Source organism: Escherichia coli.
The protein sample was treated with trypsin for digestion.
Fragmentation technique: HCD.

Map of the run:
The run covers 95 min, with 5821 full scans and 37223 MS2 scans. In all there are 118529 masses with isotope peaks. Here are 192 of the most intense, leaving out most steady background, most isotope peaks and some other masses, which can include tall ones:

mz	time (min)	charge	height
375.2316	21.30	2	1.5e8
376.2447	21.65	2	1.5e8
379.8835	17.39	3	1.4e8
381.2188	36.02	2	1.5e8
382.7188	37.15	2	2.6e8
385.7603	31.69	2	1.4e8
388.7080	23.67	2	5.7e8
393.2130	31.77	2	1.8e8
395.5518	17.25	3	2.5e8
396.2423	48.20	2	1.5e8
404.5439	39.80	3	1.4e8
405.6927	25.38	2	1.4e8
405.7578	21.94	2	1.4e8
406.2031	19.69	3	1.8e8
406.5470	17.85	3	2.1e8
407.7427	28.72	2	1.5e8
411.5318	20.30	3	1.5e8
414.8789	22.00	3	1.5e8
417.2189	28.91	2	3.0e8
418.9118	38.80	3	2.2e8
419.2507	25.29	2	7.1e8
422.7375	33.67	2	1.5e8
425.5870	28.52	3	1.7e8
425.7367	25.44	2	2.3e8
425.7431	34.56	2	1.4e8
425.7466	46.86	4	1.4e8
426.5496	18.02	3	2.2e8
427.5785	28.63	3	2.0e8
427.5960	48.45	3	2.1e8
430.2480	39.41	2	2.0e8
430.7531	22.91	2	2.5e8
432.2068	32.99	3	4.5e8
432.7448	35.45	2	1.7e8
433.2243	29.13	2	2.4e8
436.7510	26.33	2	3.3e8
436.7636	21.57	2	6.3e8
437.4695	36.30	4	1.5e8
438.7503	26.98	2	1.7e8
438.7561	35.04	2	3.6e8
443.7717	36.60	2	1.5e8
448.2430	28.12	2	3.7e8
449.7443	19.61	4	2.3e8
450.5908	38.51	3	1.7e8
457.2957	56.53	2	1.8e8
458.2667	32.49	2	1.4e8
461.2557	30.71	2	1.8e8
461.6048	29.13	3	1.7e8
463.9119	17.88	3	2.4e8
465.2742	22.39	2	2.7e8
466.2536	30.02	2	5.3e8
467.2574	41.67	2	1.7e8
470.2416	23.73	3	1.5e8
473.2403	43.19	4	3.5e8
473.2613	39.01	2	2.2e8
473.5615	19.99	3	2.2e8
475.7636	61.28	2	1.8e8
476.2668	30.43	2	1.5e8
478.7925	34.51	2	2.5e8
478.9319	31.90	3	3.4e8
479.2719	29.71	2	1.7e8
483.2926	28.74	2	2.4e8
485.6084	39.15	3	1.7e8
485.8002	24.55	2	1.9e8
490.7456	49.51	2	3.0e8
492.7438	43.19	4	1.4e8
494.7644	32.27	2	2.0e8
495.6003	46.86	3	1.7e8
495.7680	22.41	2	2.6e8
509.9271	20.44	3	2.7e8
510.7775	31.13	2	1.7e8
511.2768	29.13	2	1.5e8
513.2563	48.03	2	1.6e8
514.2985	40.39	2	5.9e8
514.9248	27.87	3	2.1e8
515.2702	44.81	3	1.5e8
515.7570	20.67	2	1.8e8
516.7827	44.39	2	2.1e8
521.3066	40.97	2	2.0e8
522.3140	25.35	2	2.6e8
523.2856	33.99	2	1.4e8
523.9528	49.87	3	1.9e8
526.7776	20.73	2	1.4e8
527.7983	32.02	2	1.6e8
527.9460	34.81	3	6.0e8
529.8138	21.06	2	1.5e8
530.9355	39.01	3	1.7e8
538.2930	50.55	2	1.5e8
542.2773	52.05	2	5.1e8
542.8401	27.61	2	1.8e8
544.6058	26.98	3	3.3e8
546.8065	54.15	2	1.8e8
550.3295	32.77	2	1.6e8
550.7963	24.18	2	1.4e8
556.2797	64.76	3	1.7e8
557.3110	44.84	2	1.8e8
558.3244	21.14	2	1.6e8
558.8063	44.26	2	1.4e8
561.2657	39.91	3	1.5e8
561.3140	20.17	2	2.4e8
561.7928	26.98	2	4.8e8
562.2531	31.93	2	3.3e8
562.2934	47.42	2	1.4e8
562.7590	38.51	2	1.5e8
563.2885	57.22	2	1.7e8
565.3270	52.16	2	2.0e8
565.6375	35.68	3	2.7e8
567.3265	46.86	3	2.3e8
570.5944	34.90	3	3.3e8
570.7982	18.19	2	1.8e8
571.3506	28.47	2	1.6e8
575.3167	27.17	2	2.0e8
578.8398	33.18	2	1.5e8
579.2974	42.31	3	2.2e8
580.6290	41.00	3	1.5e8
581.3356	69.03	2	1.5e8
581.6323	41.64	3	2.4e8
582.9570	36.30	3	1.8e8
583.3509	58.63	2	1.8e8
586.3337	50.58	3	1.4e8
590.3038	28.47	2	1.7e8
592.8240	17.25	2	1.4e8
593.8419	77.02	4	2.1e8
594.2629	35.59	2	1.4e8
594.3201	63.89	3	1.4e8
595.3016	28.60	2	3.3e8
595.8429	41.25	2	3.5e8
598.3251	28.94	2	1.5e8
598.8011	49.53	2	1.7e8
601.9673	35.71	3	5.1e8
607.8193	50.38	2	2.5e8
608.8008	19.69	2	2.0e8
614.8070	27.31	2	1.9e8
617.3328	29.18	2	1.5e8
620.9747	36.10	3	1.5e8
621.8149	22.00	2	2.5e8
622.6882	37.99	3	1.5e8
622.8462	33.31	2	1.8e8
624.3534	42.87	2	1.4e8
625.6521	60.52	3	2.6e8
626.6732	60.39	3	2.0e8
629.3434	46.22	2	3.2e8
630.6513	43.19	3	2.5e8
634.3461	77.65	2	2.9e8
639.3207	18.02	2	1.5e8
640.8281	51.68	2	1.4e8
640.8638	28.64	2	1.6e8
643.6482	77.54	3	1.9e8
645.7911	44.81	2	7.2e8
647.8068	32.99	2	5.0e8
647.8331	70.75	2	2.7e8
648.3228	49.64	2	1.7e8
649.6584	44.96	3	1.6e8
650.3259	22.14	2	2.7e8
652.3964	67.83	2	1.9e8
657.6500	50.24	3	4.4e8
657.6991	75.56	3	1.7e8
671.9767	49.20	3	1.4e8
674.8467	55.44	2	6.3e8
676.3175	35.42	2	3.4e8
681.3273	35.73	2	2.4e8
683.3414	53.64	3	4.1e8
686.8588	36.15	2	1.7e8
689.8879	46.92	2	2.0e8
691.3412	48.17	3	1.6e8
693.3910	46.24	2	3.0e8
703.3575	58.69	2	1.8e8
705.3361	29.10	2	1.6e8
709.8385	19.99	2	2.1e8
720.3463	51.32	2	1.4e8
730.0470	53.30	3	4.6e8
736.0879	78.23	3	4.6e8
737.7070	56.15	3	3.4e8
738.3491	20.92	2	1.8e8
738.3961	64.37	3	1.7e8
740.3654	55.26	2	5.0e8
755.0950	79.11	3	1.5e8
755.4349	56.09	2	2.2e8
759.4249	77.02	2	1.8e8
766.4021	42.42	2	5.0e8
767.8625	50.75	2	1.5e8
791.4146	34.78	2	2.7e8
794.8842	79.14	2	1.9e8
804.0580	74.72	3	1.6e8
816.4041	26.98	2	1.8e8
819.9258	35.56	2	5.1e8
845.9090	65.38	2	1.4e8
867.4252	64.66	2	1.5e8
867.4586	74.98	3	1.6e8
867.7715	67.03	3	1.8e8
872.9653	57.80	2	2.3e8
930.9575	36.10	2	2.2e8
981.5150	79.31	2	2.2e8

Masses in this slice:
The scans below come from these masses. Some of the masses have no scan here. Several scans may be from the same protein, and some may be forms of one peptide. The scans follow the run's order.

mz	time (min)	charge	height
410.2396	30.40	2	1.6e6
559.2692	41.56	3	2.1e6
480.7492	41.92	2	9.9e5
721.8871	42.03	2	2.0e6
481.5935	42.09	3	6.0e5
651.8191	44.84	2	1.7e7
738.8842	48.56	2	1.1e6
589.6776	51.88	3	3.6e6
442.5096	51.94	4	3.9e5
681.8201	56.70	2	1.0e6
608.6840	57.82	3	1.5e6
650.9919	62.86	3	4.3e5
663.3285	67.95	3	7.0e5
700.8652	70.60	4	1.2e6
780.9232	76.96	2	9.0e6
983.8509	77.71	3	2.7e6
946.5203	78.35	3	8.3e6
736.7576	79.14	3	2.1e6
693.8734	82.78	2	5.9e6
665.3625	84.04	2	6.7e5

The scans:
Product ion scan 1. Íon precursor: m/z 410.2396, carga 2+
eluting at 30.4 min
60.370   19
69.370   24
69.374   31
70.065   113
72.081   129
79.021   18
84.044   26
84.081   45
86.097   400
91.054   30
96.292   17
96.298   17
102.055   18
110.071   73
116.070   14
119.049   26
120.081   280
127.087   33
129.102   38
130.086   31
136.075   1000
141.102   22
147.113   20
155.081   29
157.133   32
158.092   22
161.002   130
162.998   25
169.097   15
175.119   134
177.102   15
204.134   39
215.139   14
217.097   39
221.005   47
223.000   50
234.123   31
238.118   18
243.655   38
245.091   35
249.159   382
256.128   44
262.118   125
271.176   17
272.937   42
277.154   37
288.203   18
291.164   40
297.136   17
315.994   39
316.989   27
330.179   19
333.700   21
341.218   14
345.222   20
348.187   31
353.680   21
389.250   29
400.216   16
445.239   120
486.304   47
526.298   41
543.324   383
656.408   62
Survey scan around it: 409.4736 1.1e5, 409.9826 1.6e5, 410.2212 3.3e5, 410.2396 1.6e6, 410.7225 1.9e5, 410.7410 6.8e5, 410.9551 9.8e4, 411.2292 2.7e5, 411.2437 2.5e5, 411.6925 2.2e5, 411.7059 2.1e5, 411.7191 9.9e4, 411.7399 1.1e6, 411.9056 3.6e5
Peak annotations:
70.07	P immonium
86.10	L/I immonium
127.09	int GP-CO
136.08	Y immonium
155.08	int GP
158.09	y1-NH3
175.12	y1
215.14	int TI
238.12	int GPT-H2O
243.66	y4^2
249.16	a2
256.13	int GPT
271.18	y2-NH3
277.15	b2
288.20	y2
389.25	y3
486.30	y4
526.30	y5-NH3
543.32	y5
656.41	y6
Likeliest peptide: YLGPTIR (0.99)
Source protein: Cell division protein FtsP (ftsP, P26648)

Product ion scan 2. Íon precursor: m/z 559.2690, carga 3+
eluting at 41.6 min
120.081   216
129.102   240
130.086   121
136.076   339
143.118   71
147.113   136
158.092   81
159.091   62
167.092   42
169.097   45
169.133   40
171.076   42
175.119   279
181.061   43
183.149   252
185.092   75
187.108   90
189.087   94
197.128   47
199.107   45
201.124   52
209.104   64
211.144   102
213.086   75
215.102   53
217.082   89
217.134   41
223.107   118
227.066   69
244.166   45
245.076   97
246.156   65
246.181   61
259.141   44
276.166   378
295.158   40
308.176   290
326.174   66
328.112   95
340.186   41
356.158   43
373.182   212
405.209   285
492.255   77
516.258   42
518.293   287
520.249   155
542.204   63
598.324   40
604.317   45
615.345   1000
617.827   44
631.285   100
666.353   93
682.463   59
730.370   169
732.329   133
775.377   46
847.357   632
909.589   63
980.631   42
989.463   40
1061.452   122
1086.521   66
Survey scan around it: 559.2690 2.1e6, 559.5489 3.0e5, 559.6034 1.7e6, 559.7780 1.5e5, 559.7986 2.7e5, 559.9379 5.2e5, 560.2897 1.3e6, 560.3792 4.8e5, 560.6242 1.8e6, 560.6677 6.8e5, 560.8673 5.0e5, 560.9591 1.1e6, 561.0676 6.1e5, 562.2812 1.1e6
Peak annotations:
120.08	F immonium
158.09	y1-NH3
175.12	y1
183.15	int PI-CO
185.09	int PN[Deamidated]-CO
187.11	int DV-CO
189.09	a2
211.14	int PI
213.09	int PN[Deamidated]
215.10	int DV
217.08	b2
259.14	y2-NH3
276.17	y2
308.18	y5^2
328.11	int PN[Deamidated]D
340.19	int PIE
356.16	b3-NH3
373.18	b3
405.21	y3
492.26	a4
516.26	int RFPN[Deamidated]
518.29	y4
520.25	b4
542.20	int PN[Deamidated]DVD
598.32	y5-NH3
615.35	y5
730.37	y6
732.33	b6
847.36	b7
1061.45	b9
Likeliest peptide: SERFPN[Deamidated]DVDPIETR (0.98)
Source protein: Pyruvate dehydrogenase E1 component (aceE, P0AFG9)

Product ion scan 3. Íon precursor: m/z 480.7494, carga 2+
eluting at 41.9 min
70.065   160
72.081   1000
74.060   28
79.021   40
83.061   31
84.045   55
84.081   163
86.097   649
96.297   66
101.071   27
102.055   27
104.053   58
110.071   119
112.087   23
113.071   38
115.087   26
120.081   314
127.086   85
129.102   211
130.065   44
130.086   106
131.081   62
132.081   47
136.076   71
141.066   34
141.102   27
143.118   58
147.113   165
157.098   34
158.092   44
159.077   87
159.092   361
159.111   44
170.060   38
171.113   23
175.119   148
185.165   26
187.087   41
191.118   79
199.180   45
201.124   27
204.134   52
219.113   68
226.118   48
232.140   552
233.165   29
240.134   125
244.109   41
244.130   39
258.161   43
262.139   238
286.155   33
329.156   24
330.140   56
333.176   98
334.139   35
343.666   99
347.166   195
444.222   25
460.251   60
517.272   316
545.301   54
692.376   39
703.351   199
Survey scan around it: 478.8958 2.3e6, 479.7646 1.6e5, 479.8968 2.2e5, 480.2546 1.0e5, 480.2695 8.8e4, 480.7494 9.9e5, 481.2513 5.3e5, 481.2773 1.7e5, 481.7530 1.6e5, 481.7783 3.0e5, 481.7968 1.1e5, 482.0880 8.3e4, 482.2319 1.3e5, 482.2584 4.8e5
Peak annotations:
72.08	V immonium
86.10	L/I immonium
112.09	R-NH3 immonium
131.08	a2
141.07	b2-H2O
143.12	int GI-CO
158.09	y1-NH3
159.08	b2
159.09	W immonium
171.11	int GI
175.12	y1
232.14	y2
240.13	b3-H2O
244.11	int WG
258.16	int VW-CO
286.16	int VW
329.16	y3-H2O
330.14	y3-NH3
343.67	y6-NH3^2
347.17	y3
444.22	b4
460.25	y4
517.27	y5
703.35	y6
Likeliest peptide: ASVWGIN[Deamidated]GR (0.99)
Source protein: Cell division protein FtsP (ftsP, P26648)

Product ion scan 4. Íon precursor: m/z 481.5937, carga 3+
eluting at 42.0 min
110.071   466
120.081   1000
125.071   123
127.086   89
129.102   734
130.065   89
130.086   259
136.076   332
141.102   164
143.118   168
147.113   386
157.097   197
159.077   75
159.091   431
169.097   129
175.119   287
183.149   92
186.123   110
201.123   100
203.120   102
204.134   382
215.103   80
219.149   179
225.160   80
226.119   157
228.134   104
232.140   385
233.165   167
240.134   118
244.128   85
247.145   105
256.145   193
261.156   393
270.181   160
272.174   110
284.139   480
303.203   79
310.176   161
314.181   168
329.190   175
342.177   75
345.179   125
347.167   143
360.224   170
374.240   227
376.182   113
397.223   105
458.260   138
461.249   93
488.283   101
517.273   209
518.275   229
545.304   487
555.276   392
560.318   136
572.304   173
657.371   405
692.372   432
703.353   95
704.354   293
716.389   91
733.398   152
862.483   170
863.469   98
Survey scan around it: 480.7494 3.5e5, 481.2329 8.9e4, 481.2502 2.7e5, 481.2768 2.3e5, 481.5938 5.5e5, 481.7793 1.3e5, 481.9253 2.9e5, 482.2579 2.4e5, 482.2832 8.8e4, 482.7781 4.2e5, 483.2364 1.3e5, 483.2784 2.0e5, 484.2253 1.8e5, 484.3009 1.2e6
Peak annotations:
129.10	y1-H2O
130.09	y1-NH3
147.11	y1
159.09	W immonium
244.13	y2-NH3
261.16	y2
329.19	y5^2
345.18	b3
374.24	y3
397.22	int PWI
458.26	b4
555.28	b5-NH3
560.32	y4
572.30	b5
657.37	y5
Likeliest peptide: KTDLNVDPWINK (0.99)
Source protein: Cyclopropane-fatty-acyl-phospholipid synthase (cfa, P0A9H7)

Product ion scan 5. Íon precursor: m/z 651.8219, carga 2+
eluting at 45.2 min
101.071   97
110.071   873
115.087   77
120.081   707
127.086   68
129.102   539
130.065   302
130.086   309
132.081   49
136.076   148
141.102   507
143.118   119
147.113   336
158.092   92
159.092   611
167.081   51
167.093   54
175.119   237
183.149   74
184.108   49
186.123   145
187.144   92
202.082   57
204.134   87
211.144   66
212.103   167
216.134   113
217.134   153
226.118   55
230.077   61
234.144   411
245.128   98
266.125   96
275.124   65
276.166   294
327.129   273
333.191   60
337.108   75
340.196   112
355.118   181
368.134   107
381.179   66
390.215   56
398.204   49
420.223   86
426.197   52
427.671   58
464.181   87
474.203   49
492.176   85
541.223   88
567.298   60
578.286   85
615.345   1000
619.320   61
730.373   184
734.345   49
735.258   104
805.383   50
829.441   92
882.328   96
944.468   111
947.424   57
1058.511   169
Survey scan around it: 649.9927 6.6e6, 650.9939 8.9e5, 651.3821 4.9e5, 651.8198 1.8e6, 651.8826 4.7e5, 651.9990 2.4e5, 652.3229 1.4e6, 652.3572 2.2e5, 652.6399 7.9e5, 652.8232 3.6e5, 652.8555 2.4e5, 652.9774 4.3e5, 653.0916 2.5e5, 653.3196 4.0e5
Against scan 2, this peptide measures about 373.16 Da lighter. Shared peaks include scan 2's y1, y2, y5 and y6. Shifted by that mass: scan 2's b7 to 474.20 (b4 here).
Peak annotations:
120.08	F immonium
158.09	y1-NH3
175.12	y1
217.13	a2
245.13	b2
276.17	y2
327.13	int PND
426.20	int PNDV
474.20	b4
541.22	int PNDVD
578.29	y10^2
615.35	y5
730.37	y6
829.44	y7
944.47	y8
1058.51	y9
Likeliest peptide: FPNDVDPIETR (0.99)
Source protein: Pyruvate dehydrogenase E1 component (aceE, P0AFG9)

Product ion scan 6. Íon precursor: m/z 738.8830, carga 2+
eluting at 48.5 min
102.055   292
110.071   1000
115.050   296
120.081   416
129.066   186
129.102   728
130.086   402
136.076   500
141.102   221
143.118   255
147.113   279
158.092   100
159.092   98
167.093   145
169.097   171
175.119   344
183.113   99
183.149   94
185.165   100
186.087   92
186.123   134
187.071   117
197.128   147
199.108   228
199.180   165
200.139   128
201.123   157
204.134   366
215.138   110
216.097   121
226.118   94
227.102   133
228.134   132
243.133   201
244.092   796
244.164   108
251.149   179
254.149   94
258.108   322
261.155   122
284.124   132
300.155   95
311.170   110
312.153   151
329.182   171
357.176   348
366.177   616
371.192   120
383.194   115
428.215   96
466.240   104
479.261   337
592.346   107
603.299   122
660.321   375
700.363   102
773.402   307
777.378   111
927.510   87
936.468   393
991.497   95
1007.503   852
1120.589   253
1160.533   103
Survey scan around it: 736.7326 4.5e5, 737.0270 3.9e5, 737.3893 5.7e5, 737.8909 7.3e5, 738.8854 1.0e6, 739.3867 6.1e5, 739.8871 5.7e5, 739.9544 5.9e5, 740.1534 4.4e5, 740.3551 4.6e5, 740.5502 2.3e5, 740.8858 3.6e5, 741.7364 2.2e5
Peak annotations:
102.06	E immonium
110.07	H immonium
115.05	b2
136.08	Y immonium
158.09	y1-NH3
175.12	y1
216.10	a3
244.09	b3
300.16	int GEL
329.18	a4
357.18	b4
466.24	y3
603.30	y4
660.32	y5
773.40	y6
936.47	y7
1007.50	y8
1120.59	y9
Likeliest peptide: GGELIAYLGHYQR (0.99)
Source protein: Phytase AppA (appA, P07102)

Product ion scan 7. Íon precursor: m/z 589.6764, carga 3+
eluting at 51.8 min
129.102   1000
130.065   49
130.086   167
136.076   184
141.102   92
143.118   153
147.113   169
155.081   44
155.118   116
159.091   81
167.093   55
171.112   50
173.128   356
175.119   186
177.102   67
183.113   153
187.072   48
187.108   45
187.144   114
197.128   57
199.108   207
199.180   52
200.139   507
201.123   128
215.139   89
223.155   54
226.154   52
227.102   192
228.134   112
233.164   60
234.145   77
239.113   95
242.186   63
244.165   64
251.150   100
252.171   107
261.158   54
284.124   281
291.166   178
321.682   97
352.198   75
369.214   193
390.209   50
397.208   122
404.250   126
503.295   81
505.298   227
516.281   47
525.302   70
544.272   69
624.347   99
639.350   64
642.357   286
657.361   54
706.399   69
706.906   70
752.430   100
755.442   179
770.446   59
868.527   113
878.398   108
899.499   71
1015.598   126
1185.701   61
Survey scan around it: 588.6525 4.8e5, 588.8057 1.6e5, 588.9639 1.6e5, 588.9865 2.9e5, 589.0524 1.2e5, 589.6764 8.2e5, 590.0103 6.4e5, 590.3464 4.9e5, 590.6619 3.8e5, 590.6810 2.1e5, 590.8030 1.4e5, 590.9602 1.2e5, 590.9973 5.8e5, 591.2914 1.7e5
Peak annotations:
129.10	y1-H2O
130.09	y1-NH3
147.11	y1
200.14	a2
228.13	b2
234.15	y2
284.12	int PEG
291.17	y3
321.68	y6^2
352.20	int LHT
397.21	int PEGI
404.25	y4
505.30	y5
624.35	y6-H2O
639.35	b6
642.36	y6
657.36	int PEGIFL
706.40	y13^2
706.91	y13^2 13C
752.43	b7
755.44	y7
770.45	y14^2
868.53	y8
899.50	b8
1015.60	y9
1185.70	y11
Likeliest peptide: NLKPEGIFLLHTIGSK (0.99)
Source protein: Cyclopropane-fatty-acyl-phospholipid synthase (cfa, P0A9H7)

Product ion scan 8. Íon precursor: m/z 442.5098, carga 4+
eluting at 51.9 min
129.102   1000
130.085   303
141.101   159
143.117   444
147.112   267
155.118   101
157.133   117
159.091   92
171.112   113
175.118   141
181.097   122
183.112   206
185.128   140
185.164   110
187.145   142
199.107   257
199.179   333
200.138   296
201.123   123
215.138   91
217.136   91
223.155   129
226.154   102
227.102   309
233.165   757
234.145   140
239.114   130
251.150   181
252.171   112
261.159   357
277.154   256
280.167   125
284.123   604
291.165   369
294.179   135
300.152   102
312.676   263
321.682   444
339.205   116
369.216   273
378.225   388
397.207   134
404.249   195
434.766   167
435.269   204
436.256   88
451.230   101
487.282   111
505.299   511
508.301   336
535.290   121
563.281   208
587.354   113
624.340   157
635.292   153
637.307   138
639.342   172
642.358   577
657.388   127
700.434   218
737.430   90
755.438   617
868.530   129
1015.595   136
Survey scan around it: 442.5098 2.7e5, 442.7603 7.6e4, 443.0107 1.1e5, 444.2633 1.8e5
The same neutral mass as scan 7, at another charge and at about the same time. The peaks in common include that scan's y3, y4, y5, y6, y6^2, y7, y8 and y9.
Peak annotations:
129.10	y1-H2O
130.09	y1-NH3
143.12	int GI-CO
147.11	y1
171.11	int GI
187.15	int TI-CO
199.11	int PE-CO
200.14	a2
215.14	int TI
223.16	int LH-CO
226.15	int KP
227.10	int PE
233.17	int IF-CO
234.15	y2
239.11	int HT
251.15	int LH
261.16	int IF
284.12	int PEG
291.17	y3
300.15	int EGI
312.68	y6-H2O^2
321.68	y6^2
339.21	y9^3
369.22	y7-H2O^2
378.23	y7^2
397.21	int PEGI
404.25	y4
434.77	y8^2
435.27	b4-H2O
436.26	b4-NH3
487.28	y5-H2O
505.30	y5
508.30	y9^2
624.34	y6-H2O
639.34	b6
642.36	y6
737.43	y7-H2O
755.44	y7
868.53	y8
1015.60	y9
Likeliest peptide: NLKPEGIFLLHTIGSK (0.99)
Source protein: Cyclopropane-fatty-acyl-phospholipid synthase (cfa, P0A9H7)

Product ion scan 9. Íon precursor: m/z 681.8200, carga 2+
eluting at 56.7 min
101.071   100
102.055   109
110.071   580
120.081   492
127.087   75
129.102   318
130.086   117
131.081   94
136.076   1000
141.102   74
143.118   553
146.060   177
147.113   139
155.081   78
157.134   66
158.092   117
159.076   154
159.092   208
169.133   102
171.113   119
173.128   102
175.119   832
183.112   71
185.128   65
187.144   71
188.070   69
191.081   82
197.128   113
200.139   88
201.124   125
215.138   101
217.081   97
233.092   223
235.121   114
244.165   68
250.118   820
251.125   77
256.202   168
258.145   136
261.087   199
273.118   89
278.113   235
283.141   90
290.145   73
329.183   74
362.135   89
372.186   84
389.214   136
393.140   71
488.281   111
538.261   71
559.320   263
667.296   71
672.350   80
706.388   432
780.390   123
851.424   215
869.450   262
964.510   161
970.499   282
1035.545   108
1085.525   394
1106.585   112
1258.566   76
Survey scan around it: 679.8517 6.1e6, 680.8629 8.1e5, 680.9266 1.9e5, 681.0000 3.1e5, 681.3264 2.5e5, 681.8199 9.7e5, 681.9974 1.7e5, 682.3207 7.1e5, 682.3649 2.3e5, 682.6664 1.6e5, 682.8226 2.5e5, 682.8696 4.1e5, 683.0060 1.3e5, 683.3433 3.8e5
Peak annotations:
120.08	F immonium
136.08	Y immonium
143.12	int AV-CO
158.09	y1-NH3
171.11	int AV
175.12	y1
217.08	int DT
250.12	a2
261.09	b2-NH3
273.12	y2-NH3
278.11	b2
290.15	y2
372.19	y3-NH3
389.21	y3
393.14	b3
488.28	y4
559.32	y5
706.39	y6
869.45	y7
970.50	y8
1085.53	y9
Likeliest peptide: NYDTYFAVVDR (0.99)
Source protein: Cyclopropane-fatty-acyl-phospholipid synthase (cfa, P0A9H7)

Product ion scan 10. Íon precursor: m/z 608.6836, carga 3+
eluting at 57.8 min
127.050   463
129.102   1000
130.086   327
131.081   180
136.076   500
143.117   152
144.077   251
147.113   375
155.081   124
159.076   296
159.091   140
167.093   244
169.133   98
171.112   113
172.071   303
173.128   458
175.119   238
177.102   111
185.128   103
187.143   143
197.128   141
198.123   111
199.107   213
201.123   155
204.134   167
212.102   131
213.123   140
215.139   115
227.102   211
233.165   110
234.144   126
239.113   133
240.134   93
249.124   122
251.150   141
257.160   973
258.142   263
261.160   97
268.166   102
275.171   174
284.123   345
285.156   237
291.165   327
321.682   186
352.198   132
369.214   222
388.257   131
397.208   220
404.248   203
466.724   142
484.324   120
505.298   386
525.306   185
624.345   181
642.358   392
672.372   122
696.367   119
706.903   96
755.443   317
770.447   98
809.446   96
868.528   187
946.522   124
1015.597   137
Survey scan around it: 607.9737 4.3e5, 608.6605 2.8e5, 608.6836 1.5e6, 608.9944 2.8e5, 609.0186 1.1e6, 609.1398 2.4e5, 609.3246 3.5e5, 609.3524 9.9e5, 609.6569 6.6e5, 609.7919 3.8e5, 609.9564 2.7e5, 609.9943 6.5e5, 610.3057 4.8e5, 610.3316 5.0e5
Relative to scan 8, the neutral mass is about 57.02 Da heavier. Shared peaks include that scan's y3, y4, y5, y6, y6^2, y7, y8 and y9. Shifted by that mass: scan 8's b6 to 696.37.
Peak annotations:
129.10	y1-H2O
130.09	y1-NH3
144.08	a1
147.11	y1
172.07	b1
198.12	b3-H2O^2
234.14	y2
240.13	int IGS-H2O
257.16	a2
258.14	int IGS
284.12	int PEG
285.16	b2
291.17	y3
321.68	y6^2
352.20	int LHT
369.21	y7-H2O^2
397.21	int PEGI
404.25	y4
505.30	y5
624.35	y6-H2O
642.36	y6
696.37	b6
755.44	y7
770.45	y14^2
809.45	b7
868.53	y8
1015.60	y9
Likeliest peptide: [Carbamidomethyl]-NLKPEGIFLLHTIGSK (0.90)
Source protein: Cyclopropane-fatty-acyl-phospholipid synthase (cfa, P0A9H7)

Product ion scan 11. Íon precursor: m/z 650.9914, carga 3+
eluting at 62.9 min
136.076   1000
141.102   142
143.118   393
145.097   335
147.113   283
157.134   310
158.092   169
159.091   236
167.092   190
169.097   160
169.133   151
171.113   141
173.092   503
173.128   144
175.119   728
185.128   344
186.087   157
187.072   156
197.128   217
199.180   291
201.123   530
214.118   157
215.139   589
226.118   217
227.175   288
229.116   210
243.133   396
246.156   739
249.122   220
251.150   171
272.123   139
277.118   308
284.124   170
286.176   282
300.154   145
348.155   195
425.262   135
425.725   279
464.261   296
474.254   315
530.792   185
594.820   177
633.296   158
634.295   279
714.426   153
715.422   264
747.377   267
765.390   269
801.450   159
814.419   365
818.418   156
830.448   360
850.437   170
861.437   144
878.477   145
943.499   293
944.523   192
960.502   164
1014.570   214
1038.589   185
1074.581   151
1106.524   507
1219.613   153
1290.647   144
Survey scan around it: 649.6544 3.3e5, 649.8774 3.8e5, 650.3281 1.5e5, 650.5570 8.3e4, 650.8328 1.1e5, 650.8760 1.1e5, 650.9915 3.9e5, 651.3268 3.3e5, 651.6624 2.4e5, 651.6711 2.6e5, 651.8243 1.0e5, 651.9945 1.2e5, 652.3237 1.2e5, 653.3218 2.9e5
Peak annotations:
136.08	Y immonium
158.09	y1-NH3
175.12	y1
214.12	int AAA
215.14	a2
243.13	b2
272.12	int EAA
348.16	int FEA
425.26	y3
814.42	y6
1106.52	y8
1219.61	y9
1290.65	y10
Likeliest peptide: LEFEAAAIYEYPEHLR (0.90)
Source protein: Excinuclease cho (cho, Q8XDZ7)

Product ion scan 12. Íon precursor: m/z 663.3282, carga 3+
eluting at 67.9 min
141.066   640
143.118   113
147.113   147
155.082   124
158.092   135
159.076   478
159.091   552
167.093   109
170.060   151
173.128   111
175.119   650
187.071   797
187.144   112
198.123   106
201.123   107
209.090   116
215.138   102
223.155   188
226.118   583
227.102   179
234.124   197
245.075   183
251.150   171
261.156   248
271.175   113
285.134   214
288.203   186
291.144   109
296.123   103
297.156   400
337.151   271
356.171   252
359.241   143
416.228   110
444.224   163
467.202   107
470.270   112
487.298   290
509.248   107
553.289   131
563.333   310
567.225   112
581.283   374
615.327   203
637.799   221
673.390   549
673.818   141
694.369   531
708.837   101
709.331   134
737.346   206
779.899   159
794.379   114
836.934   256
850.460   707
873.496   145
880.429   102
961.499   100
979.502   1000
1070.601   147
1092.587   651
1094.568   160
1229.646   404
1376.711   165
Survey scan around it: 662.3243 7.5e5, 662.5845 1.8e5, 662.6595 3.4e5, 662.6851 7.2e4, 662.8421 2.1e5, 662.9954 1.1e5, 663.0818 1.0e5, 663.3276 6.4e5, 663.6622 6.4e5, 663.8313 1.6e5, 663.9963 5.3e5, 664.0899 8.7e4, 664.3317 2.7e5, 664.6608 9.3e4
Peak annotations:
158.09	y1-NH3
159.08	a2
175.12	y1
187.07	b2
198.12	int PQ-CO
223.16	int HI-CO
226.12	int PQ
227.10	int EP
245.08	int DE
251.15	int HI
271.18	y2-NH3
285.13	int FH
288.20	y2
297.16	int PQA
356.17	int AFH
444.22	int PQAF
563.33	y4
581.28	int PQAFH
615.33	y10^2
694.37	y5
779.90	y13-NH3^2
836.93	y14^2
850.46	y7
961.50	y8-H2O
979.50	y8
1092.59	y9
1229.65	y10
1376.71	y11
Likeliest peptide: ADEPQAFHIEGVMFQIR (0.99)
Source protein: Cell division protein FtsP (ftsP, P26648)

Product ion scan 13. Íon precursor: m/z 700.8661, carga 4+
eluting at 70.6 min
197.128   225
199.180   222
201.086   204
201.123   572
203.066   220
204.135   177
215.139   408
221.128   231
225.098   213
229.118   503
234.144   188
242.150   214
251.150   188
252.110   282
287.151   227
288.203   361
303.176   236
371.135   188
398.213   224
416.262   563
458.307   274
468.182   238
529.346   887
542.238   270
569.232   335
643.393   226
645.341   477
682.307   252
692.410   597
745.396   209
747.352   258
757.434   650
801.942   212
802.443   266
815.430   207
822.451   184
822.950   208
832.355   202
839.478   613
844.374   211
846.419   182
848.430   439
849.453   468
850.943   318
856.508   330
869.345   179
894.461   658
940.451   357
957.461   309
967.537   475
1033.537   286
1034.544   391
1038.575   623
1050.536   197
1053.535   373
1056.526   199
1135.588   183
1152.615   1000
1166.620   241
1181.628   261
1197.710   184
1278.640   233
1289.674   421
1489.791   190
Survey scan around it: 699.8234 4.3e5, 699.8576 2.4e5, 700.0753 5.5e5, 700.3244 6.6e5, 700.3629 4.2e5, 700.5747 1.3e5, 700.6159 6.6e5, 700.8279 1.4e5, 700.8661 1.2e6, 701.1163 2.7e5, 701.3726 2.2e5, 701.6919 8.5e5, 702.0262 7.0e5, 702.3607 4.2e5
Peak annotations:
197.13	b2-H2O
215.14	b2
303.18	y2
416.26	y3
468.18	int DSHQ
529.35	y4
645.34	y10^2
692.41	y5
745.40	y12^2
801.94	y13^2
802.44	y13^2 13C
822.45	y6-NH3
839.48	y6
967.54	y7
1038.58	y8
1135.59	y9-NH3
1152.62	y9
1289.67	y10
1489.79	y12
Likeliest peptide: ITDSHQWNTLLSLHNAQFYLLQR with an M+2 precursor (0.98)
Source protein: Phytase AppA (appA, P07102)

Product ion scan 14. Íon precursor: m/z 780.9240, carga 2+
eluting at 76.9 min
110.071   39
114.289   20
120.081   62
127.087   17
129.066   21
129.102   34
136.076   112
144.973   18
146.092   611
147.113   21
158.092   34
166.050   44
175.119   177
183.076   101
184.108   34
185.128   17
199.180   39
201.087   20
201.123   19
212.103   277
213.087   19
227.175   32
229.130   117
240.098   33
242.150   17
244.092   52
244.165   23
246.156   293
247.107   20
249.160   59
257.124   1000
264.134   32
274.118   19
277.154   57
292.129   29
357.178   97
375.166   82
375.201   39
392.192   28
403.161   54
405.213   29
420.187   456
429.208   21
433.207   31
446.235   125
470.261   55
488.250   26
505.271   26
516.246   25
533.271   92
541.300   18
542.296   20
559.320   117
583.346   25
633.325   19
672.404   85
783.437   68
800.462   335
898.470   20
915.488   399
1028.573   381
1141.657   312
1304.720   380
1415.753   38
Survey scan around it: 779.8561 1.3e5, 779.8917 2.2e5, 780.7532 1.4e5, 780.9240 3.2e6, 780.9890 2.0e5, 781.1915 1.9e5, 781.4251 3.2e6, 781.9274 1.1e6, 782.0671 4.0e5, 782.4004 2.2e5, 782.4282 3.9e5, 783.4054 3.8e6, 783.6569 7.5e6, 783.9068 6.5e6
Peak annotations:
129.07	b1
136.08	Y immonium
158.09	y1-NH3
175.12	y1
183.08	int AE-H2O
185.13	int LA
199.18	int LI-CO
201.09	int AE
227.18	int LI
229.13	a2
240.10	b2-NH3
242.15	int QL
244.09	int DQ
246.16	y2
249.16	int YL-CO
257.12	b2
264.13	int QY-CO
277.15	int YL
292.13	int QY
357.18	int IDQ
375.20	y3
392.19	a3
403.16	b3-NH3
405.21	int QYL
420.19	b3
429.21	y4-NH3
446.24	y4
470.26	int LIDQ
516.25	b4-NH3
533.27	b4
542.30	y5-NH3
559.32	y5
672.40	y6
783.44	y7-NH3
800.46	y7
898.47	y8-NH3
915.49	y8
1028.57	y9
1141.66	y10
1304.72	y11
1415.75	y12-NH3
Likeliest peptide: [Carbamidomethyl]-AQYLIDQLLAEAR (0.85)
Source protein: Pyruvate dehydrogenase E1 component (aceE, P0AFG9)

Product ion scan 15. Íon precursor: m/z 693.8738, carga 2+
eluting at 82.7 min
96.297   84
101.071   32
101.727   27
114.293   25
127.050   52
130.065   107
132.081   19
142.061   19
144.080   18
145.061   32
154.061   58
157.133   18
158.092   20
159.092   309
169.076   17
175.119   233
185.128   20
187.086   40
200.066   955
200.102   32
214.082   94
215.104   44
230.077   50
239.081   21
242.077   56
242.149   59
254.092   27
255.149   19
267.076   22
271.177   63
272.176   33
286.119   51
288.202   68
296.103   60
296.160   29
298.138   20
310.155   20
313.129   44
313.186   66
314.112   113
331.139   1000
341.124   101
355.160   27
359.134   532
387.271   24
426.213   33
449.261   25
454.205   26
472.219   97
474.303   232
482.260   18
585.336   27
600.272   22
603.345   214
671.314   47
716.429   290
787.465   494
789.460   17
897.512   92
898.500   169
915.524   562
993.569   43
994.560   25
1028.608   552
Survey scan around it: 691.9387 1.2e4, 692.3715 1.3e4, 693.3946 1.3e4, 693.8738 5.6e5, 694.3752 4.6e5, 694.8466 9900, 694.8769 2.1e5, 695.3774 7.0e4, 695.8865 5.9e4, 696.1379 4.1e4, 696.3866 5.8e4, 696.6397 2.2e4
Peak annotations:
101.07	Q immonium
145.06	a1
157.13	int AI-CO
158.09	y1-NH3
159.09	W immonium
175.12	y1
185.13	int AI
200.10	int QA
242.15	int LQ
271.18	y2-NH3
288.20	y2
313.19	int LQA
331.14	a2
341.12	b2-H2O
359.13	b2
387.27	y3
449.26	y8-H2O^2
454.21	b3-H2O
472.22	b3
474.30	y4
585.34	y5-H2O
600.27	b4
603.35	y5
671.31	b5
716.43	y6
787.47	y7
897.51	y8-H2O
898.50	y8-NH3
915.52	y8
1028.61	y9
Likeliest peptide: [Carbamidomethyl]-DWLQAIESVIR (0.55); else D[Carbamidomethyl]WLQAIESVIR (0.10)
Localization is not certain.
Source protein: Pyruvate dehydrogenase E1 component (aceE, P0AFG9), if the peptide is right

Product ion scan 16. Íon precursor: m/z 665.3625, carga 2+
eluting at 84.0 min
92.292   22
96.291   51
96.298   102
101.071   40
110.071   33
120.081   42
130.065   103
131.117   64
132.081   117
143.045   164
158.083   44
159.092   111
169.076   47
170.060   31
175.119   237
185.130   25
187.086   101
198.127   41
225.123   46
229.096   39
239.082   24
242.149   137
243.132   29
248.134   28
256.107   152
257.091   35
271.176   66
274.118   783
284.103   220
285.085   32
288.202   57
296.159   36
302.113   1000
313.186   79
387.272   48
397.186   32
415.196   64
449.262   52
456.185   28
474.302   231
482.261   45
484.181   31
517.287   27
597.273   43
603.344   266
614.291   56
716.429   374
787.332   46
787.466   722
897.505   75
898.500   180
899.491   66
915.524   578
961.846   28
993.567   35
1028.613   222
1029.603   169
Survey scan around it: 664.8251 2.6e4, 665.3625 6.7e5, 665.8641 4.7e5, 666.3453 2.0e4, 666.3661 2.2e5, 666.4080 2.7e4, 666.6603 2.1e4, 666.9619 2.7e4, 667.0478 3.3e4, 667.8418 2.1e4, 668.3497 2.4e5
Peak annotations:
101.07	Q immonium
159.09	W immonium
175.12	y1
185.13	int AI
225.12	int IE-H2O
242.15	int LQ
243.13	int IE
271.18	y2-NH3
274.12	a2
284.10	b2-H2O
288.20	y2
302.11	b2
313.19	int LQA
387.27	y3
397.19	b3-H2O
415.20	b3
449.26	y8-H2O^2
474.30	y4
603.34	y5
614.29	b5
716.43	y6
787.47	y7
897.51	y8-H2O
898.50	y8-NH3
915.52	y8
1028.61	y9
Likeliest peptide: DWLQAIESVIR (0.99)
Source protein: Pyruvate dehydrogenase E1 component (aceE, P0AFG9)

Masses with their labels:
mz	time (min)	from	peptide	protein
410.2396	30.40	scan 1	YLGPTIR	ftsP
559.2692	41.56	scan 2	SERFPN[Deamidated]DVDPIETR	aceE
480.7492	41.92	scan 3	ASVWGIN[Deamidated]GR	ftsP
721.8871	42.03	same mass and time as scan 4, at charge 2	KTDLNVDPWINK	cfa
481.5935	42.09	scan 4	KTDLNVDPWINK	cfa
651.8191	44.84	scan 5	FPNDVDPIETR	aceE
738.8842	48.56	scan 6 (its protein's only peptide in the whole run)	GGELIAYLGHYQR	appA (rests on one peptide)
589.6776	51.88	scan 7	NLKPEGIFLLHTIGSK	cfa
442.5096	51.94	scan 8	NLKPEGIFLLHTIGSK	cfa
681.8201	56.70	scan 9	NYDTYFAVVDR	cfa
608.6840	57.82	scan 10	[Carbamidomethyl]-NLKPEGIFLLHTIGSK	cfa
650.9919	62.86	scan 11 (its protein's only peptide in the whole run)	LEFEAAAIYEYPEHLR	cho (rests on one peptide)
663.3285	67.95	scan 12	ADEPQAFHIEGVMFQIR	ftsP
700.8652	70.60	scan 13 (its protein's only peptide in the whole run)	ITDSHQWNTLLSLHNAQFYLLQR with an M+2 precursor	appA (rests on one peptide)
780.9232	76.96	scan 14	[Carbamidomethyl]-AQYLIDQLLAEAR	aceE
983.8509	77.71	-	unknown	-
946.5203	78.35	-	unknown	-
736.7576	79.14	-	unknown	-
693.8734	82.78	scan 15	[Carbamidomethyl]-DWLQAIESVIR (uncertain)	aceE, if the peptide is right
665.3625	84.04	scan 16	DWLQAIESVIR	aceE

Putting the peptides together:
- Scans 1, 3 and 12: 3 peptides of Cell division protein FtsP (ftsP, P26648). These scans cover residues 65-80 and 390-406 of its 470 residues.
- Scans 2, 5, 14 and 16: 4 peptides of Pyruvate dehydrogenase E1 component (aceE, P0AFG9). These scans cover residues 2-26 and 33-45 of its 887 residues. Scan 15 may belong here too.
- Scans 4, 7, 8, 9 and 10: 3 peptides of Cyclopropane-fatty-acyl-phospholipid synthase (cfa, P0A9H7). These scans cover residues 245-283 of its 382 residues.
- Scans 6 and 13: 2 peptides of Phytase AppA (appA, P07102). These scans cover residues 73-85 and 259-281 of its 432 residues.